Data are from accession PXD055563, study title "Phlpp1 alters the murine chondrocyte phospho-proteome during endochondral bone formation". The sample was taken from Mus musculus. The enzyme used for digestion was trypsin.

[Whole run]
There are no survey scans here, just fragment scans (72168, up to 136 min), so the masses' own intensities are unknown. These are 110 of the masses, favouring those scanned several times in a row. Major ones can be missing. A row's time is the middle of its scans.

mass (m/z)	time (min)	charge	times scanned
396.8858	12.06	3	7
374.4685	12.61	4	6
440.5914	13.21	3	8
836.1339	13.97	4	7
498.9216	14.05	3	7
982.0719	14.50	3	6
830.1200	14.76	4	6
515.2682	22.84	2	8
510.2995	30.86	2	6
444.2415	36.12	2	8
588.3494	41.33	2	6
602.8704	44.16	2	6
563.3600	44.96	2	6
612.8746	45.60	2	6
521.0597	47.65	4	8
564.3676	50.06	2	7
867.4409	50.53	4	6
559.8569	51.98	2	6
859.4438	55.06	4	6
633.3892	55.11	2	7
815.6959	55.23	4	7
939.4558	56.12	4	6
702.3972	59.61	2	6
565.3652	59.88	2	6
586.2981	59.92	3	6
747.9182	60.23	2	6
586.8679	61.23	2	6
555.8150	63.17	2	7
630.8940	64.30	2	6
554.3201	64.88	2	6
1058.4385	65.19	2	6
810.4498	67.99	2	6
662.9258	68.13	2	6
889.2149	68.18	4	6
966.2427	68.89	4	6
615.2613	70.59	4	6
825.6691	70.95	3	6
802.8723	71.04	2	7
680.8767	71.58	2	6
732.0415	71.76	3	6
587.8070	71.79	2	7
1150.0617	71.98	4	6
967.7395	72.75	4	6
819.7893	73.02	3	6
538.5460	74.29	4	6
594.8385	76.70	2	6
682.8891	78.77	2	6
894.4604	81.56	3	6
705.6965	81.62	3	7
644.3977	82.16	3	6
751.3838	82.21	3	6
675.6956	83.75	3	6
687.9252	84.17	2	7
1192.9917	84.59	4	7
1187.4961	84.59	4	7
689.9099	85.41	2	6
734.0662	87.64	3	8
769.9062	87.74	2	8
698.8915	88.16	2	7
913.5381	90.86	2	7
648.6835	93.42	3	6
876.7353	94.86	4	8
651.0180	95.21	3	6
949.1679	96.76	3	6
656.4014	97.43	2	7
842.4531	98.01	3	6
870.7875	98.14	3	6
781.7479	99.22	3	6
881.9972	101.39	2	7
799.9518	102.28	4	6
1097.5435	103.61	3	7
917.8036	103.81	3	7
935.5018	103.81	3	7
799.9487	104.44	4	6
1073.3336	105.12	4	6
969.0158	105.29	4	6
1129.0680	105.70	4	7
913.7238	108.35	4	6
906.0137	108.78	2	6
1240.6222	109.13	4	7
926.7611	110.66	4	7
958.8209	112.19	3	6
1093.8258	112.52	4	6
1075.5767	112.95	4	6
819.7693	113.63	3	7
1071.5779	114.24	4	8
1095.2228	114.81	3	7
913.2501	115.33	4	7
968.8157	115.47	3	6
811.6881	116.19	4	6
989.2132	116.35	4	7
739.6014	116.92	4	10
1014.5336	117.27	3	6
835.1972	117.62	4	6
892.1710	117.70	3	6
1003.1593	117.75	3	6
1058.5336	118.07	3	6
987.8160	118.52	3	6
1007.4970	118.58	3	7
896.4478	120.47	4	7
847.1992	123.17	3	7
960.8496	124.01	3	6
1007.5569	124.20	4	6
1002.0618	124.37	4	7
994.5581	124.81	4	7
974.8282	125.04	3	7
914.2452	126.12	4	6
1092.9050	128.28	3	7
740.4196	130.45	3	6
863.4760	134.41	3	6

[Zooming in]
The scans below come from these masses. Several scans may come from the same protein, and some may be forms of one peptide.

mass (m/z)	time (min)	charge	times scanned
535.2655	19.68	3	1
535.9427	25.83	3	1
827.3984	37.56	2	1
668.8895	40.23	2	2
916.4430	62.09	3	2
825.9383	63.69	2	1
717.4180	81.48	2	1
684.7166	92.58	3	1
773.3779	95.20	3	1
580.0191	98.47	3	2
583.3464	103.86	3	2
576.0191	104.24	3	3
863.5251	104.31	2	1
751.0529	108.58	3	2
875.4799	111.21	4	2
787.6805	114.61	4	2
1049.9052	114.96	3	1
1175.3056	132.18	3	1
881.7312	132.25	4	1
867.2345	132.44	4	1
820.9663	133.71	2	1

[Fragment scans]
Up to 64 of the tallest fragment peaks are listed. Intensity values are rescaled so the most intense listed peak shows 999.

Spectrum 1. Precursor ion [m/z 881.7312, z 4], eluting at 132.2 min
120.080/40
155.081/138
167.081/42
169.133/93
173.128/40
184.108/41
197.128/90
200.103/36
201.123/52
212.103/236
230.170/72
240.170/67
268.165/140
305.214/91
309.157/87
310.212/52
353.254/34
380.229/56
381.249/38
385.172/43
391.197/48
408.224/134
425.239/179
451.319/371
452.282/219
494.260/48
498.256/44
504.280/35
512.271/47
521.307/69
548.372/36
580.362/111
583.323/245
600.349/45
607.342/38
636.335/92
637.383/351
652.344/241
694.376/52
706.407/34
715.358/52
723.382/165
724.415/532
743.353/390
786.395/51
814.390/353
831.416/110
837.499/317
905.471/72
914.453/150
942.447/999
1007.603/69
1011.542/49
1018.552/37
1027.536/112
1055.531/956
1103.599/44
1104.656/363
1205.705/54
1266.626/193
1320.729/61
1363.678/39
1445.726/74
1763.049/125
Annotated peaks: 120.080 imm F; 155.081 int(PG); 169.133 int(PV-CO); 173.128 int(SI-CO); 184.108 int(PN-CO); 197.128 int(PV); 200.103 int(AQ); 201.123 int(SI); 212.103 int(PN); 268.165 int(PGI); 305.214 cleaved tag; 309.157 int(PNP); 310.212 int(PVL); 381.249 int(PGIL); 408.224 int(PNPV); 425.239 int(PVLD); 451.319 y1; 452.282 b1; 512.271 int(PVLDS); 521.307 int(PNPVL); 580.362 y2; 583.323 b2; 636.335 int(PNPVLD); 637.383 y3; 706.407 y4-H2O; 715.358 a3; 724.415 y4; 743.353 b3; 786.395 a4; 814.390 b4; 837.499 y5; 914.453 a5; 942.447 b5; 1007.603 y7; 1027.536 a6; 1055.531 b6; 1104.656 y8; 1205.705 y9; 1266.626 b8; 1320.729 y10; 1363.678 b9; 1445.726 b10-NH3
Assignment: [TMTpro]-FMC[Carbamidomethyl]AQLPNPVLDSISIIDTPGILSGEK[TMTpro]
Estimated confidence: 0.99

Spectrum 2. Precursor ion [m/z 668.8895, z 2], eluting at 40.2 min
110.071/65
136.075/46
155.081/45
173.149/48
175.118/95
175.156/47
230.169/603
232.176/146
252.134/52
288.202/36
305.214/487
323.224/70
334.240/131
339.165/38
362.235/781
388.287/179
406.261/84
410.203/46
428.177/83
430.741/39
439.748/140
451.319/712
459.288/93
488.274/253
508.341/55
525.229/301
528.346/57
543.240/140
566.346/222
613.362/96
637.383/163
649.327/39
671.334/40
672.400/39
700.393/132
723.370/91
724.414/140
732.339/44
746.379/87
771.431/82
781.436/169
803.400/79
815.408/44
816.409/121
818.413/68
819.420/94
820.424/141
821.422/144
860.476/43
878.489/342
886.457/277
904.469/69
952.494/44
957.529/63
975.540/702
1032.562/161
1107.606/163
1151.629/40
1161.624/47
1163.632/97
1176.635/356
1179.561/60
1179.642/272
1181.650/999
Annotated peaks: 155.081 int(PG); 252.134 int(PPG); 305.214 cleaved tag; 334.240 a1; 339.165 int(PPGS); 362.235 b1; 410.203 int(PPGSA); 428.177 int(PGSAD); 430.741 y6-H2O(2+); 439.748 y6(2+); 451.319 y1; 459.288 b2; 488.274 y7(2+); 525.229 int(PPGSAD); 528.346 a3; 566.346 y2; 613.362 b4; 637.383 y3; 672.400 a5; 700.393 b5; 724.414 y4; 771.431 b6; 781.436 y5; 860.476 y6-H2O; 878.489 y6; 886.457 b7; 957.529 y7-H2O; 975.540 y7
Assignment: [TMTpro]-GPPGSADK[TMTpro]
Estimated confidence: 0.99

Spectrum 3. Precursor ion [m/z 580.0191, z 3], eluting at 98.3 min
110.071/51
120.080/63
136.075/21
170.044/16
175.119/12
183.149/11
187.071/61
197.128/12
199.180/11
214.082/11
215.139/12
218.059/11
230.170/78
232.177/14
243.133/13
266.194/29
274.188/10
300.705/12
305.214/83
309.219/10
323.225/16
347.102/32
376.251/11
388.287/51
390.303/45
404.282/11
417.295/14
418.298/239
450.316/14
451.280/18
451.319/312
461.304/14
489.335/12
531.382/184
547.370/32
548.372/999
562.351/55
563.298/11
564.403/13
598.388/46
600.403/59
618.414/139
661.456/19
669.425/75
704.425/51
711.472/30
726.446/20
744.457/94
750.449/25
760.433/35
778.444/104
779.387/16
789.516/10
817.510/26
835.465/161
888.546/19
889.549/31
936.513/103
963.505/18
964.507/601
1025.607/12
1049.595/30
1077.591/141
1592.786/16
Annotated peaks: 187.071 int(GE); 215.139 int(EL-CO); 218.059 int(C[Carbamidomethyl]G); 243.133 int(EL); 305.214 cleaved tag; 347.102 int(C[Carbamidomethyl]GE); 390.303 a1; 418.298 b1; 451.319 y1; 531.382 b2; 548.372 y2; 600.403 b3-H2O; 618.414 b3; 661.456 y3; 750.449 a4; 760.433 b4-H2O; 778.444 b4; 835.465 b5; 936.513 a6; 964.507 b6; 1049.595 a7; 1077.591 b7
Assignment: [TMTpro]-ILSC[Carbamidomethyl]GELIPK[TMTpro]
Estimated confidence: 0.99

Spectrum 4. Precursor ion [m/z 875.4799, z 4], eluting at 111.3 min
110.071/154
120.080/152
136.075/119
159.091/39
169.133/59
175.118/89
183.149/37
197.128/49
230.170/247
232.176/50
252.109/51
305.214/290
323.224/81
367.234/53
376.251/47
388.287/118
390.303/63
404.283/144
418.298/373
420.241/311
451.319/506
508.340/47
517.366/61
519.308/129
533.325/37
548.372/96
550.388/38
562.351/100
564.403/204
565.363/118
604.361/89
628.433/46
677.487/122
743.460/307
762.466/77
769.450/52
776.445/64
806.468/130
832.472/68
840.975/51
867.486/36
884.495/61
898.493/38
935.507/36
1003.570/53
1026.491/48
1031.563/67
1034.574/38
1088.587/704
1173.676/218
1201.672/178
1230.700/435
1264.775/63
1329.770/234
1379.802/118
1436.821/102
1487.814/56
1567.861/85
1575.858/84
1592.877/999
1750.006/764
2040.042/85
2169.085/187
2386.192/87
Annotated peaks: 110.071 imm H; 120.080 imm F; 305.214 cleaved tag; 390.303 a1; 418.298 b1; 451.319 y1; 564.403 y2; 604.361 b3; 677.487 y3; 776.445 int(DIDK[TMTpro]); 832.472 b5; 840.975 b10(2+); 898.493 b11(2+); 1264.775 b6; 1379.802 b7; 1436.821 b8; 1567.861 b9; 2040.042 b13; 2169.085 b14
Assignment: [TMTpro]-LADIDK[TMTpro]DGMLDDEEFALANHLIK[TMTpro]
Estimated confidence: 0.99

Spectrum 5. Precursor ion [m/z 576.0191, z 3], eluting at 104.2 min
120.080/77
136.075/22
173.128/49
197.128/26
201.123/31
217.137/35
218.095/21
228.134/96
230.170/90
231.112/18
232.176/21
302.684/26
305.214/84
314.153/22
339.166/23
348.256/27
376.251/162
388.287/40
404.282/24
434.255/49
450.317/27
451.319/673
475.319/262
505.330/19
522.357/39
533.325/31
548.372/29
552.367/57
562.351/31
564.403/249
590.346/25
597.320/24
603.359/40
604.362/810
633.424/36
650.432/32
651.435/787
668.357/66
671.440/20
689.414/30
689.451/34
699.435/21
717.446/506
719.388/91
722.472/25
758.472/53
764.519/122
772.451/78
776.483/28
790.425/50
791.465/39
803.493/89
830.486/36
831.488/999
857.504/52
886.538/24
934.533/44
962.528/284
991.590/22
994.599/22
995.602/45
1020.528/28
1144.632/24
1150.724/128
Annotated peaks: 173.128 int(IS-CO); 201.123 int(IS); 228.134 int(LN); 305.214 cleaved tag; 348.256 a1; 376.251 b1; 451.319 y1; 475.319 b2; 564.403 y2; 604.362 b3; 633.424 y3-H2O; 651.435 y3; 689.451 a4; 699.435 b4-H2O; 717.446 b4; 764.519 y4; 803.493 a5; 831.488 b5; 934.533 a6; 962.528 b6; 991.590 y6-H2O; 1144.632 b8-H2O
Assignment: [TMTpro]-AVELNMISLK[TMTpro]
Estimated confidence: 0.99

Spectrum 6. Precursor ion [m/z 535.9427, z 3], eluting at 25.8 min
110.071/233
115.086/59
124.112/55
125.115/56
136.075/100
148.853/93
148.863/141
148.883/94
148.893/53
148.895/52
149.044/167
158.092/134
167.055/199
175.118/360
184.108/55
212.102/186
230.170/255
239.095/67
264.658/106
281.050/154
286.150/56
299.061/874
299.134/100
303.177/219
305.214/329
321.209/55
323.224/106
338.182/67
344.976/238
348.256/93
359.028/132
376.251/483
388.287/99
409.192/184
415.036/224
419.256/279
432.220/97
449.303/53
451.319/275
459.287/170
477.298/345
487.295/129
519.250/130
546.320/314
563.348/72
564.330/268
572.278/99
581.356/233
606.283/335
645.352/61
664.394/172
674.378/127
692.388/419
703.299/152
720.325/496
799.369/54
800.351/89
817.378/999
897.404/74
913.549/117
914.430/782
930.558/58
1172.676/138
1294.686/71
Annotated peaks: 158.092 y1-NH3; 175.118 y1; 184.108 int(PN-CO); 212.102 int(PN); 286.150 y3-NH3; 299.134 int(PNS); 303.177 y3; 305.214 cleaved tag; 348.256 a1; 376.251 b1; 409.192 y8(2+); 432.220 y4; 449.303 a2; 459.287 b2-H2O; 477.298 b2; 519.250 y5; 546.320 b3-H2O; 564.330 b3; 606.283 y6; 664.394 a4; 674.378 b4-H2O; 692.388 b4; 703.299 y7-NH3; 720.325 y7; 799.369 y8-H2O; 800.351 y8-NH3; 817.378 y8; 897.404 y9-NH3; 914.430 y9
Assignment: [TMTpro]-ATSQPPNSSEAGR
Estimated confidence: 0.99

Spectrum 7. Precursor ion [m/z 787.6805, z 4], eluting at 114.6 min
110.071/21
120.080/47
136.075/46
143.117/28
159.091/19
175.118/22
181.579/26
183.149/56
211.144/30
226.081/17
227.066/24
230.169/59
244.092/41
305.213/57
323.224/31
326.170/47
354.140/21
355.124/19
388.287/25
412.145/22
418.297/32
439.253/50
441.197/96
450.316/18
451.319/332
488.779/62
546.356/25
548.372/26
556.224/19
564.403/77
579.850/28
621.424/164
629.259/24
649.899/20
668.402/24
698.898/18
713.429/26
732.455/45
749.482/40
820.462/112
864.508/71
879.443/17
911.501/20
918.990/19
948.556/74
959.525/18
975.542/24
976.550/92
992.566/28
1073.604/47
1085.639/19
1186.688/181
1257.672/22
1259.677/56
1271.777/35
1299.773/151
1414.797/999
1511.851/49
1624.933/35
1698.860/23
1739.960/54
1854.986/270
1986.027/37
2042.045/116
Annotated peaks: 120.080 imm F; 183.149 int(PL-CO); 211.144 int(PL); 244.092 int(QD); 305.213 cleaved tag; 326.170 int(LDP); 439.253 int(PLLD); 441.197 int(DPID); 451.319 y1; 488.779 b6(2+); 564.403 y2; 621.424 y3; 629.259 int(PIDDMG); 698.898 b10-H2O(2+); 732.455 y4-NH3; 749.482 y4; 820.462 b4; 864.508 y5; 918.990 b14-H2O(2+); 948.556 a6; 959.525 b6-NH3; 975.542 y6-NH3; 976.550 b6; 992.566 y6; 1073.604 b7; 1186.688 b8; 1271.777 a9; 1299.773 b9; 1414.797 b10; 1511.851 b11; 1624.933 b12; 1739.960 b13; 1854.986 b14; 1986.027 b15
Assignment: [TMTpro]-RFPDGVPLLDPIDDMGIQDQGLK[TMTpro]
Estimated confidence: 0.99

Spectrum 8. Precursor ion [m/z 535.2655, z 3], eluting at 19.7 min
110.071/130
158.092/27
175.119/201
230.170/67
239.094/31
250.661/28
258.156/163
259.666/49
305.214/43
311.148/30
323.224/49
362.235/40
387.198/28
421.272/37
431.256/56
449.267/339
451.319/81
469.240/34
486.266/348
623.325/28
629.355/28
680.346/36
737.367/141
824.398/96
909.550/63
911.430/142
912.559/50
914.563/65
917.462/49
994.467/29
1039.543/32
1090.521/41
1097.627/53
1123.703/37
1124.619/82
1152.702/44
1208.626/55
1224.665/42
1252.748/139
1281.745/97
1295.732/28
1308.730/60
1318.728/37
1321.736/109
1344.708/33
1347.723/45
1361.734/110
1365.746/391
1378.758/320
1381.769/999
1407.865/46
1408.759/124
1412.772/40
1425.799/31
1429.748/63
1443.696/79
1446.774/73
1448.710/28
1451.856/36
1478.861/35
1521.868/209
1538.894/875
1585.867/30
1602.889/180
Annotated peaks: 110.071 imm H; 158.092 y1-NH3; 175.119 y1; 305.214 cleaved tag; 362.235 b1; 421.272 a2; 431.256 b2-H2O; 449.267 b2; 469.240 y4-NH3; 486.266 y4; 623.325 y5; 629.355 b4-CH4SO; 680.346 y6; 737.367 y7; 824.398 y8; 911.430 y9; 917.462 b8-CH4SO; 994.467 y10-CH4SO
Assignment: [TMTpro]-GSPM[Oxidation]SSGGHPVDR
Estimated confidence: 0.99

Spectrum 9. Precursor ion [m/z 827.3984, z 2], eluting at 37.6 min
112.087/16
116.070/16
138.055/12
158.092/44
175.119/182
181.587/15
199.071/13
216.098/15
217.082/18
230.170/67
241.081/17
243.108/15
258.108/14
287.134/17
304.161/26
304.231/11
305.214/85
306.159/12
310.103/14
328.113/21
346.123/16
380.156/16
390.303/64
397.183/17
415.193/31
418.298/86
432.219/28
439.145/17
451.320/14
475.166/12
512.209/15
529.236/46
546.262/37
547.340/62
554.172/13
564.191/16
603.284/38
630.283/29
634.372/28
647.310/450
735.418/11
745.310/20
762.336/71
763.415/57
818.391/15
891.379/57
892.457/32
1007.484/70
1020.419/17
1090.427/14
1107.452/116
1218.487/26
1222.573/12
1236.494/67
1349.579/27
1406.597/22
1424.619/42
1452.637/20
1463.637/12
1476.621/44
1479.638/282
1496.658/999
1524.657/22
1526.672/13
Annotated peaks: 112.087 imm R-NH3; 158.092 y1-NH3; 175.119 y1; 199.071 int(ES-H2O); 216.098 int(TN); 217.082 int(ES); 243.108 int(NQ); 258.108 int(QE); 287.134 y2-NH3; 304.161 y2; 305.214 cleaved tag; 328.113 int(ESE-H2O); 346.123 int(ESE); 390.303 a1; 415.193 y3-NH3; 418.298 b1; 432.219 y3; 475.166 int(ESEE); 529.236 y4-NH3; 546.262 y4; 547.340 b2; 630.283 y5-NH3; 634.372 b3; 647.310 y5; 735.418 a4; 745.310 y6-NH3; 762.336 y6; 763.415 b4; 818.391 prec-H2O(2+); 891.379 y7; 892.457 b5; 1007.484 b6; 1020.419 y8; 1090.427 y9-NH3; 1107.452 y9; 1218.487 y10-H2O; 1222.573 b8; 1236.494 y10
Assignment: [TMTpro]-IESEEDTNQER
Estimated confidence: 0.99

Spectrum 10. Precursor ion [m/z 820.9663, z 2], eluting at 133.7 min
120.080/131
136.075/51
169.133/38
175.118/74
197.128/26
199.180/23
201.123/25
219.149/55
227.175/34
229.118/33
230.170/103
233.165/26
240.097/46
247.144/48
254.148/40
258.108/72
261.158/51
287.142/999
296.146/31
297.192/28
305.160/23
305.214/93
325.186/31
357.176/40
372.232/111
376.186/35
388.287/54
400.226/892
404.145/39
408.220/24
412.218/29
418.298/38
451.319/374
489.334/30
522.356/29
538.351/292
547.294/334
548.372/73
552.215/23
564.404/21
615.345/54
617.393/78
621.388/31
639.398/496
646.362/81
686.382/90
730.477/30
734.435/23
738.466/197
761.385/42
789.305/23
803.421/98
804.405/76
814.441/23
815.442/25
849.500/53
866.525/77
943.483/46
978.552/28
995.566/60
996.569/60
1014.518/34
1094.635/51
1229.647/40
Annotated peaks: 120.080 imm F; 199.180 int(LL-CO); 201.123 int(VT); 219.149 int(FV-CO); 227.175 int(LL); 229.118 int(VE); 233.165 int(LF-CO); 240.097 int(EQ-H2O); 247.144 int(FV); 258.108 int(EQ); 261.158 int(LF); 287.142 b2; 305.214 cleaved tag; 357.176 int(VEQ); 372.232 a3; 376.186 int(FVE); 400.226 b3; 451.319 y1; 538.351 y2; 547.294 b4; 621.388 y3-H2O; 639.398 y3; 646.362 b5; 734.435 y10(2+); 738.466 y4; 849.500 y5-NH3; 866.525 y5; 995.566 y6; 996.569 y6 13C; 1094.635 y7
Assignment: [Acetyl]-MLLFVEQVTSK[TMTpro]
Estimated confidence: 0.99

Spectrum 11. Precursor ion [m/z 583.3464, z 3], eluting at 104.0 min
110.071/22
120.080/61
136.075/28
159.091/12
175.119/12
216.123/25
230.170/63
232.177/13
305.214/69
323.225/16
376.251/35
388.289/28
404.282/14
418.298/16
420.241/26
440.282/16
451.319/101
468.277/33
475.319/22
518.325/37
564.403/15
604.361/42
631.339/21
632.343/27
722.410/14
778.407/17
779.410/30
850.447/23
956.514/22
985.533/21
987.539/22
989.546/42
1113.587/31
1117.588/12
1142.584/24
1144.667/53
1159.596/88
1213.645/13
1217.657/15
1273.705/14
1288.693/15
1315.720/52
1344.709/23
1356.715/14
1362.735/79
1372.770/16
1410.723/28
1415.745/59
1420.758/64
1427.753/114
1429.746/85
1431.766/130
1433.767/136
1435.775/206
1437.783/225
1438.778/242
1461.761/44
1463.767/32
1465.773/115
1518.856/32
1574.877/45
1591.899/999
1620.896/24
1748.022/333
Annotated peaks: -
Assignment: no reliable match

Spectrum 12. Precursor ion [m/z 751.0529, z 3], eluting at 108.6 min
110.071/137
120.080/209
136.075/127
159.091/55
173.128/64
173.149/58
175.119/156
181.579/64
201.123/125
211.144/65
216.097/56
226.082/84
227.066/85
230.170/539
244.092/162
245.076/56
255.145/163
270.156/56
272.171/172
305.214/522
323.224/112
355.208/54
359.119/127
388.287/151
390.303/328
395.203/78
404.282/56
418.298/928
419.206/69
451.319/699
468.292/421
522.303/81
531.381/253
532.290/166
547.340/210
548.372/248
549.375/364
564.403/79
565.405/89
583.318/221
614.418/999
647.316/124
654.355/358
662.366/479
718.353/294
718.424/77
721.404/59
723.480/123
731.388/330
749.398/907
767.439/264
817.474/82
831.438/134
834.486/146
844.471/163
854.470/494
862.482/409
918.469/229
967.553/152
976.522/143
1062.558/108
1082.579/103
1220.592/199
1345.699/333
Annotated peaks: 175.119 y1; 255.145 y2-NH3; 272.171 y2; 305.214 cleaved tag; 355.208 y3-CH4SO; 359.119 int(NED); 390.303 a1; 418.298 b1; 419.206 y3; 468.292 y4-CH4SO; 532.290 y4; 547.340 b2; 583.318 y5-CH4SO; 647.316 y5; 654.355 y6-CH4SO; 662.366 b3; 718.353 y6; 721.404 a4; 731.388 b4-H2O; 749.398 b4; 767.439 y7-CH4SO; 831.438 y7; 834.486 a5; 844.471 b5-H2O; 854.470 y8-CH4SO; 862.482 b5; 918.469 y8; 967.553 y9-CH4SO; 976.522 b6; 1082.579 y10-CH4SO; 1220.592 b8
Assignment: [TMTpro]-IEDSINEDLSLADLM[Oxidation]PR
Estimated confidence: 0.99

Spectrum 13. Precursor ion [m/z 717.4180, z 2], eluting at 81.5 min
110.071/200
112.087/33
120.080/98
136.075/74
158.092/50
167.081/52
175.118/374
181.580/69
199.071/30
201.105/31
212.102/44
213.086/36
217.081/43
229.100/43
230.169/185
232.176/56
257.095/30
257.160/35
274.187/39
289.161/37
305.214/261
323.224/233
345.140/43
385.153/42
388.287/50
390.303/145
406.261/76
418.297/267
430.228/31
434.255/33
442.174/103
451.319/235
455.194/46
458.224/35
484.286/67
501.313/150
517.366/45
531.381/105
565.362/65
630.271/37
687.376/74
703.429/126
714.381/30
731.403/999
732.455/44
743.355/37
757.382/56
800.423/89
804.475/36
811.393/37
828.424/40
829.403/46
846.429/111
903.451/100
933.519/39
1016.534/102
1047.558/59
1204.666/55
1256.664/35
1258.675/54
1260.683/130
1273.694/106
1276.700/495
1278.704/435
Annotated peaks: 112.087 imm R-NH3; 158.092 y1-NH3; 175.118 y1; 199.071 int(N[Deamidated]T-H2O); 217.081 int(N[Deamidated]T); 257.160 y2-NH3; 274.187 y2; 305.214 cleaved tag; 345.140 int(TEN); 390.303 a1; 418.297 b1; 458.224 int(TENL); 484.286 y4-NH3; 501.313 y4; 531.381 b2; 703.429 b4; 714.381 y6-NH3; 731.403 y6; 804.475 b5; 828.424 y7-H2O; 829.403 y7-NH3; 846.429 y7; 903.451 y8; 933.519 b6; 1016.534 y9; 1047.558 b7
Assignment: [TMTpro]-IIGN[Deamidated]TENLVR
Estimated confidence: 0.99

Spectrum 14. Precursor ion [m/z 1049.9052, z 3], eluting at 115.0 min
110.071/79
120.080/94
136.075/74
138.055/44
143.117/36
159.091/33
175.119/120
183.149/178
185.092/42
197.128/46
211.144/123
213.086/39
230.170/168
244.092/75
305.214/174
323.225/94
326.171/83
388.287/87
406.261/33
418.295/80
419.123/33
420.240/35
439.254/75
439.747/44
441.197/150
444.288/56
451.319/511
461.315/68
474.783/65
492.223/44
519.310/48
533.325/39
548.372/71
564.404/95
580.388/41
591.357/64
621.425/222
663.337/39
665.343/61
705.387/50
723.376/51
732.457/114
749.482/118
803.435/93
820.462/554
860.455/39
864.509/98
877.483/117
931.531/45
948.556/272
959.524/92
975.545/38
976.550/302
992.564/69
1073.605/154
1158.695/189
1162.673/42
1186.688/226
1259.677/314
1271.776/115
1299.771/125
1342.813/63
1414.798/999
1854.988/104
Same neutral mass as scan 7, at another charge and at about the same time. Recurring here: scan 7's b10, b14, y1, y2, y3, y4, y5 and y6.
Annotated peaks: 120.080 imm F; 183.149 int(PL-CO); 185.092 int(PD-CO); 197.128 int(VP); 211.144 int(PL); 213.086 int(PD); 244.092 int(QD); 305.214 cleaved tag; 326.171 int(LDP); 419.123 int(DDMG); 439.254 int(PLLD); 441.197 int(DPID); 451.319 y1; 461.315 b1; 564.404 y2; 580.388 a2; 591.357 b2-NH3; 621.425 y3; 732.457 y4-NH3; 749.482 y4; 803.435 b4-NH3; 820.462 b4; 860.455 b5-NH3; 864.509 y5; 877.483 b5; 948.556 a6; 959.524 b6-NH3; 975.545 y6-NH3; 976.550 b6; 992.564 y6; 1073.605 b7; 1158.695 a8; 1162.673 y8; 1186.688 b8; 1271.776 a9; 1299.771 b9; 1414.798 b10; 1854.988 b14
Assignment: [TMTpro]-RFPDGVPLLDPIDDMGIQDQGLK[TMTpro]
Estimated confidence: 0.99

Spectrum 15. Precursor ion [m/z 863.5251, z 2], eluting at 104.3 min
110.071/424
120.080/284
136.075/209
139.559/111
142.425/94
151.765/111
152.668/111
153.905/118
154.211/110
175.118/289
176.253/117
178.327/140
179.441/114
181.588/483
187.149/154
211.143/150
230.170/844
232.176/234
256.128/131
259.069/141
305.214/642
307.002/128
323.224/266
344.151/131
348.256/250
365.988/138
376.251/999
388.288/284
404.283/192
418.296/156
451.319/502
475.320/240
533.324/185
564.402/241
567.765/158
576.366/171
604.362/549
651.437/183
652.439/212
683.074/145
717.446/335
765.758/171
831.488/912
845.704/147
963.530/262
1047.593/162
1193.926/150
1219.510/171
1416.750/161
The same neutral mass as scan 5, at another charge and at about the same time. Shared peaks include scan 5's b1, b2, b3, b4, b5, y1, y2 and y3.
Annotated peaks: 305.214 cleaved tag; 348.256 a1; 376.251 b1; 451.319 y1; 475.320 b2; 564.402 y2; 576.366 a3; 604.362 b3; 651.437 y3; 717.446 b4; 831.488 b5
Assignment: [TMTpro]-AVELNMISLK[TMTpro]
Estimated confidence: 0.99

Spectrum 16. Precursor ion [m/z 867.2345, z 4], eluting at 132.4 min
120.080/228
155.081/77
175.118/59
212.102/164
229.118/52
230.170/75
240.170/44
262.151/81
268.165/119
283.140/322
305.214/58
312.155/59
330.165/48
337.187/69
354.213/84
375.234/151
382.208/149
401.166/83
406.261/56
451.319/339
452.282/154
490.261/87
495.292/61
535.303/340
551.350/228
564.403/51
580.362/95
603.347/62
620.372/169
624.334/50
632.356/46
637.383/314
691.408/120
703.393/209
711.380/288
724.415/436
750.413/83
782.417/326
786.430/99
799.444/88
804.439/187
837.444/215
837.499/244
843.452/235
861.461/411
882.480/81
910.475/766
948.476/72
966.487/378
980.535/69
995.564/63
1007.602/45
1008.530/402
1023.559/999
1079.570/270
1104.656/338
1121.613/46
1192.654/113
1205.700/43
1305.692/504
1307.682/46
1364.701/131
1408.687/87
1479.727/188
Annotated peaks: 120.080 imm F; 155.081 int(PG); 212.102 int(PN); 229.118 int(ID); 268.165 int(PGI); 283.140 int(PNA); 305.214 cleaved tag; 312.155 int(LES-H2O); 330.165 int(LES); 382.208 int(PNAV); 451.319 y1; 452.282 b1; 495.292 int(PNAVL); 551.350 b2; 580.362 y2; 624.334 int(PNAVLE); 637.383 y3; 711.380 b3; 724.415 y4; 782.417 b4; 837.499 y5; 882.480 a5; 910.475 b5; 995.564 a6; 1007.602 y7; 1023.559 b6; 1104.656 y8; 1205.700 y9; 1305.692 b9
Assignment: [TMTpro]-FVC[Carbamidomethyl]AQLPNAVLESISVIDTPGILSGEK[TMTpro]
Estimated confidence: 0.99

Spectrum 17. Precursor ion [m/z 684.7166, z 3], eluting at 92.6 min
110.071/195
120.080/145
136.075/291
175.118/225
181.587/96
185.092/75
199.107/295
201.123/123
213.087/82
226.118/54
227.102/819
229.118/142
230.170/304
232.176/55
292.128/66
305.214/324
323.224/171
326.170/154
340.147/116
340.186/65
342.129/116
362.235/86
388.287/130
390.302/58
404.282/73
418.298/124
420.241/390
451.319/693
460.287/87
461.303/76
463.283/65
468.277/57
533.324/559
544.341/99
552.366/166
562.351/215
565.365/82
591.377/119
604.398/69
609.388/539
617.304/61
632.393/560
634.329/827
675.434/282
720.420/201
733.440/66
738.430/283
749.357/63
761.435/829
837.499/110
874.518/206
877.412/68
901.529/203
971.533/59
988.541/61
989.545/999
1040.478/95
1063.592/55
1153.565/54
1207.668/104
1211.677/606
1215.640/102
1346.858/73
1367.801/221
Annotated peaks: 185.092 int(DP-CO); 199.107 int(PE-CO); 201.123 int(VE-CO); 213.087 int(DP); 227.102 int(PE); 229.118 int(VE); 305.214 cleaved tag; 326.170 int(LDP); 342.129 int(DPE); 420.241 b1; 451.319 y1; 533.324 b2; 552.366 y2; 591.377 y3-H2O; 604.398 a3; 609.388 y3; 632.393 b3; 720.420 y4-H2O; 733.440 a4; 738.430 y4; 761.435 b4; 837.499 y5; 874.518 b5; 971.533 b6-H2O; 989.545 b6; 1063.592 y7; 1215.640 b8
Assignment: [TMTpro]-DLVELDPEVEGTK[TMTpro]
Estimated confidence: 0.99
Likely also present: [TMTpro]-GVTLPELYQDPAYQR, 3+, precursor 685.37. Ions: 175.118 y1; 461.303 b2; 562.351 b3; 634.329 y5; 675.434 b4; 749.357 y6; 877.412 y7; 901.529 b6; 1040.478 y8; 1153.565 y9

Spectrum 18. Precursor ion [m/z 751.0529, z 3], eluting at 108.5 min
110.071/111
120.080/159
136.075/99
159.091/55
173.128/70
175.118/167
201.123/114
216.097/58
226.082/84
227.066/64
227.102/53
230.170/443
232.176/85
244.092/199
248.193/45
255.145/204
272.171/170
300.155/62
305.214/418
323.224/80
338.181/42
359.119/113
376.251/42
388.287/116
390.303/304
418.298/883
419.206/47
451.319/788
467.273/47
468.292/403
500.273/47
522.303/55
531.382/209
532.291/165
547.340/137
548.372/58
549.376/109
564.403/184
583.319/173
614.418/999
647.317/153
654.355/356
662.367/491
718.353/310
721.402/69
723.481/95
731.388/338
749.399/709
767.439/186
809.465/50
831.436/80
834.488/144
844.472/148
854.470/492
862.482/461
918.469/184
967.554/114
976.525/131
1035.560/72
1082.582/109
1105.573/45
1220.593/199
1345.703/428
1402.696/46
The same precursor as scan 12 and at about the same time. Shared peaks include that scan's y1, y2, y3, y4, y5, y6, y7 and y8.
Annotated peaks: 173.128 int(SI-CO); 175.118 y1; 201.123 int(SI); 216.097 int(NE-CO); 226.082 int(NE-H2O); 244.092 int(NE); 255.145 y2-NH3; 272.171 y2; 300.155 int(LAD); 305.214 cleaved tag; 359.119 int(NED); 390.303 a1; 418.298 b1; 419.206 y3; 468.292 y4-CH4SO; 532.291 y4; 547.340 b2; 583.319 y5-CH4SO; 647.317 y5; 654.355 y6-CH4SO; 662.367 b3; 718.353 y6; 721.402 a4; 731.388 b4-H2O; 749.399 b4; 767.439 y7-CH4SO; 831.436 y7; 834.488 a5; 844.472 b5-H2O; 854.470 y8-CH4SO; 862.482 b5; 918.469 y8; 967.554 y9-CH4SO; 976.525 b6; 1082.582 y10-CH4SO; 1105.573 b7; 1220.593 b8; 1402.696 b10-H2O
Assignment: [TMTpro]-IEDSINEDLSLADLM[Oxidation]PR
Estimated confidence: 0.99

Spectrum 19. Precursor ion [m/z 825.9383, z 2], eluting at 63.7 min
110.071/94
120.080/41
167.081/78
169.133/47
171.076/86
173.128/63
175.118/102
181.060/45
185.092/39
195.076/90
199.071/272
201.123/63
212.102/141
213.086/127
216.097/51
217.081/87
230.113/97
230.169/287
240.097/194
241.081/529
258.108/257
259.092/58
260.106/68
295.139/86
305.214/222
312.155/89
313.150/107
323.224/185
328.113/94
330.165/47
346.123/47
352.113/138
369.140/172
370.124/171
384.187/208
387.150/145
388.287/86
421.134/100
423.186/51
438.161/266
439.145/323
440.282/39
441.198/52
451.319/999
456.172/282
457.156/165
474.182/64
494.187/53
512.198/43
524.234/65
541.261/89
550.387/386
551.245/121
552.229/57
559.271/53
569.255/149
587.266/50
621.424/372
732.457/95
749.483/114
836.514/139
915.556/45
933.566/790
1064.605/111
Annotated peaks: 167.081 int(PS-H2O); 173.128 int(SL-CO); 185.092 int(PS); 199.071 int(ES-H2O); 201.123 int(SL); 216.097 int(SQ); 217.081 int(ES); 230.113 a2; 240.097 b2-H2O; 241.081 b2-NH3; 258.108 b2; 259.092 int(EE); 295.139 int(PSQ-H2O); 305.214 cleaved tag; 312.155 int(ESL-H2O); 313.150 int(PSQ); 328.113 int(EES-H2O); 330.165 int(ESL); 346.123 int(EES); 369.140 b3-H2O; 370.124 b3-NH3; 384.187 int(PSQA); 387.150 b3; 451.319 y1; 456.172 b4-H2O; 457.156 b4-NH3; 474.182 b4; 550.387 y2; 559.271 a5; 569.255 b5-H2O; 587.266 b5; 621.424 y3; 732.457 y4-NH3; 749.483 y4; 836.514 y5; 915.556 y6-H2O; 933.566 y6; 1064.605 y7
Assignment: QEESLMPSQAVK[TMTpro]
Estimated confidence: 0.99

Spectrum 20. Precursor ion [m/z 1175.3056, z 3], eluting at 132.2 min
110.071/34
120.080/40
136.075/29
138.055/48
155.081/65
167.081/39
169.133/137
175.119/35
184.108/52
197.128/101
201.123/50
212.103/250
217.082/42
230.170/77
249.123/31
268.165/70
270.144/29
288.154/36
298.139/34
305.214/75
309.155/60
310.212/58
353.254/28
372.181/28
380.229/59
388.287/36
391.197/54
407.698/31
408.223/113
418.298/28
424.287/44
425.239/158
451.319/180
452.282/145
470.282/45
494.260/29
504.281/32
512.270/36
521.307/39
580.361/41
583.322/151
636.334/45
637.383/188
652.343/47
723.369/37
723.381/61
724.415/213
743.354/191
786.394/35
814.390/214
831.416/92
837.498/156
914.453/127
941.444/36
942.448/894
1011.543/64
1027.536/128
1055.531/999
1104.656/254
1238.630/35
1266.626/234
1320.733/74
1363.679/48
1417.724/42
Same neutral mass as scan 1, in a different charge state and at about the same time. Shared peaks include scan 1's b9, y1, y2, y3, y4, y5, y8 and y10.
Annotated peaks: 120.080 imm F; 155.081 int(PG); 169.133 int(PV-CO); 184.108 int(PN-CO); 197.128 int(PV); 201.123 int(SI); 212.103 int(PN); 217.082 int(DT); 268.165 int(PGI); 270.144 int(SIS-H2O); 288.154 int(SIS); 305.214 cleaved tag; 309.155 int(PNP); 310.212 int(PVL); 408.223 int(PNPV); 424.287 a1; 425.239 int(PVLD); 451.319 y1; 452.282 b1; 512.270 int(PVLDS); 521.307 int(PNPVL); 580.361 y2; 583.322 b2; 636.334 int(PNPVLD); 637.383 y3; 724.415 y4; 743.354 b3; 786.394 a4; 814.390 b4; 837.498 y5; 914.453 a5; 942.448 b5; 1027.536 a6; 1055.531 b6; 1104.656 y8; 1238.630 a8; 1266.626 b8; 1320.733 y10; 1363.679 b9
Assignment: [TMTpro]-FMC[Carbamidomethyl]AQLPNPVLDSISIIDTPGILSGEK[TMTpro]
Estimated confidence: 0.99

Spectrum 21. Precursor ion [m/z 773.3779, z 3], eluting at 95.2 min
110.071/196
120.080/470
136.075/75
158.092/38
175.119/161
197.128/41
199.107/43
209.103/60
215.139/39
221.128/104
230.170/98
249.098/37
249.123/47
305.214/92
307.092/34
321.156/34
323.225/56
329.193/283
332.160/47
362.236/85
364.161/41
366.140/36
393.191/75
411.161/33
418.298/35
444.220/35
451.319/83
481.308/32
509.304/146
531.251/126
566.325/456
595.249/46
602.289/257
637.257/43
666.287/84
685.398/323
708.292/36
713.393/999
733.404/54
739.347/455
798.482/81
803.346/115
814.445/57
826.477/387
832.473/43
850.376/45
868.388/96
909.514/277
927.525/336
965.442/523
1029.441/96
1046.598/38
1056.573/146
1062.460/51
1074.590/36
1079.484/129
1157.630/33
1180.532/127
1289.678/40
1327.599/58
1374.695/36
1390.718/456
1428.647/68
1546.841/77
Annotated peaks: 110.071 imm H; 120.080 imm F; 158.092 y1-NH3; 175.119 y1; 197.128 int(IT-H2O); 209.103 int(HA); 215.139 int(IT); 221.128 int(TF-CO); 249.123 int(TF); 305.214 cleaved tag; 329.193 y3-CH4SO; 362.236 b1; 364.161 int(PEH); 393.191 y3; 411.161 int(HASD); 444.220 y4-CH4SO; 481.308 a2; 509.304 b2; 531.251 y5-CH4SO; 566.325 b3; 595.249 y5; 602.289 y6-CH4SO; 637.257 int(PEHASD); 666.287 y6; 685.398 a4; 713.393 b4; 739.347 y7-CH4SO; 798.482 a5; 803.346 y7; 826.477 b5; 868.388 y15-NH3(2+); 909.514 b6-H2O; 927.525 b6; 965.442 y9-CH4SO; 1029.441 y9; 1046.598 a7; 1074.590 b7; 1079.484 y10-CH4SO; 1157.630 b8-H2O; 1180.532 y11-CH4SO; 1289.678 b9; 1327.599 y12-CH4SO; 1428.647 y13-CH4SO
Assignment: [TMTpro]-GFGFITFTNPEHASDAM[Oxidation]R
Estimated confidence: 0.99

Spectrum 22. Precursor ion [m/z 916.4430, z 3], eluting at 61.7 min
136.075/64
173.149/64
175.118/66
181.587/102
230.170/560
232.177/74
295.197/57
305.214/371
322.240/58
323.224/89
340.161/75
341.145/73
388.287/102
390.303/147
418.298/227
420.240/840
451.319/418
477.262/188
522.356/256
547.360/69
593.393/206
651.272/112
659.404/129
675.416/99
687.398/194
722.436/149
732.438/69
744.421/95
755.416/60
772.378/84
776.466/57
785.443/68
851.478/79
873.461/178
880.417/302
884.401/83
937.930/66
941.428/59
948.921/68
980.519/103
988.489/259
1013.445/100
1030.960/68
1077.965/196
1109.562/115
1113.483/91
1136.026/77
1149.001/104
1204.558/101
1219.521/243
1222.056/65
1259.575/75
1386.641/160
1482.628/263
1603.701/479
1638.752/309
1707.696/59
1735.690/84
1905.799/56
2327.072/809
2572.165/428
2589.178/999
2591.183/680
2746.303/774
Annotated peaks: 136.075 imm Y; 305.214 cleaved tag; 420.240 b1; 451.319 y1; 477.262 b2; 522.356 y2; 593.393 y3; 659.404 a4; 687.398 b4; 722.436 y4; 744.421 b5; 772.378 y10(2+); 851.478 y5; 873.461 b6; 880.417 y12(2+); 884.401 b13(2+); 937.930 y13(2+); 948.921 b14(2+); 980.519 y6; 988.489 b7; 1013.445 b15(2+); 1030.960 y15(2+); 1077.965 b16(2+); 1109.562 y7; 1113.483 b17(2+); 1136.026 y17(2+); 1149.001 b18(2+); 1204.558 b9; 1638.752 b12
Assignment: [TMTpro]-DGPLGEDSERYDEEEEAAK[TMTpro]
Estimated confidence: 0.99

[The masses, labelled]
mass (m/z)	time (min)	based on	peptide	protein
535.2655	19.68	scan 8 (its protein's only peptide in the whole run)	[TMTpro]-GSPM[Oxidation]SSGGHPVDR	Uncharacterized protein FLJ45252 homolog (Q6PIU9) (rests on one peptide)
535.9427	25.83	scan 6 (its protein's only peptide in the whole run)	[TMTpro]-ATSQPPNSSEAGR	Evl (rests on one peptide)
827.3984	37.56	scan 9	[TMTpro]-IESEEDTNQER	Golph3l
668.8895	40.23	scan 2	[TMTpro]-GPPGSADK[TMTpro]	Mtrex
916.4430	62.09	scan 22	[TMTpro]-DGPLGEDSERYDEEEEAAK[TMTpro]	Gys1
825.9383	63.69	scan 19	QEESLMPSQAVK[TMTpro]	Ehd1
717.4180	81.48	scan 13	[TMTpro]-IIGN[Deamidated]TENLVR	Psat1
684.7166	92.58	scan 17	[TMTpro]-DLVELDPEVEGTK[TMTpro]	Golph3l
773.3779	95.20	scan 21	[TMTpro]-GFGFITFTNPEHASDAM[Oxidation]R	Rbm3
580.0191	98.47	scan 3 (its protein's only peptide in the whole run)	[TMTpro]-ILSC[Carbamidomethyl]GELIPK[TMTpro]	Ppig (rests on one peptide)
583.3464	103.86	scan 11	no label	-
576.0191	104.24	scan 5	[TMTpro]-AVELNMISLK[TMTpro]	Psat1
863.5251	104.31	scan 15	[TMTpro]-AVELNMISLK[TMTpro]	Psat1
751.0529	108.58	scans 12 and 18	[TMTpro]-IEDSINEDLSLADLM[Oxidation]PR	Mtrex
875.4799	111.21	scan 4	[TMTpro]-LADIDK[TMTpro]DGMLDDEEFALANHLIK[TMTpro]	Ehd3
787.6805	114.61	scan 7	[TMTpro]-RFPDGVPLLDPIDDMGIQDQGLK[TMTpro]	Mtrex
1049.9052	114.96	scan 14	[TMTpro]-RFPDGVPLLDPIDDMGIQDQGLK[TMTpro]	Mtrex
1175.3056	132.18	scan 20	[TMTpro]-FMC[Carbamidomethyl]AQLPNPVLDSISIIDTPGILSGEK[TMTpro]	Ehd1
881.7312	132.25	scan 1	[TMTpro]-FMC[Carbamidomethyl]AQLPNPVLDSISIIDTPGILSGEK[TMTpro]	Ehd1
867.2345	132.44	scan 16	[TMTpro]-FVC[Carbamidomethyl]AQLPNAVLESISVIDTPGILSGEK[TMTpro]	Ehd3
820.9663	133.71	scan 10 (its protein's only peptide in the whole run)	[Acetyl]-MLLFVEQVTSK[TMTpro]	Larp4 (rests on one peptide)

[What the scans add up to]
- Scans 1, 19 and 20: 2 peptides of EH domain-containing protein 1 (Ehd1, Q9WVK4). These scans cover residues 136-162 and 399-410 of its 534 residues.
- Scans 2, 7, 12, 14 and 18: 3 peptides of Exosome RNA helicase MTR4 (Mtrex, Q9CZU3). These scans cover residues 34-41, 80-96 and 767-789 of its 1040 residues.
- Scans 4 and 16: 2 peptides of EH domain-containing protein 3 (Ehd3, Q9QXY6). These scans cover residues 136-162 and 487-509 of its 535 residues.
- Scans 5, 13 and 15: 2 peptides of Phosphoserine aminotransferase (Psat1, Q99K85). These scans cover residues 52-61 and 324-333 of its 370 residues.
- Scans 9 and 17: 2 peptides of Golgi phosphoprotein 3-like (Golph3l, Q8R088). These scans cover residues 21-31 and 256-268 of its 285 residues.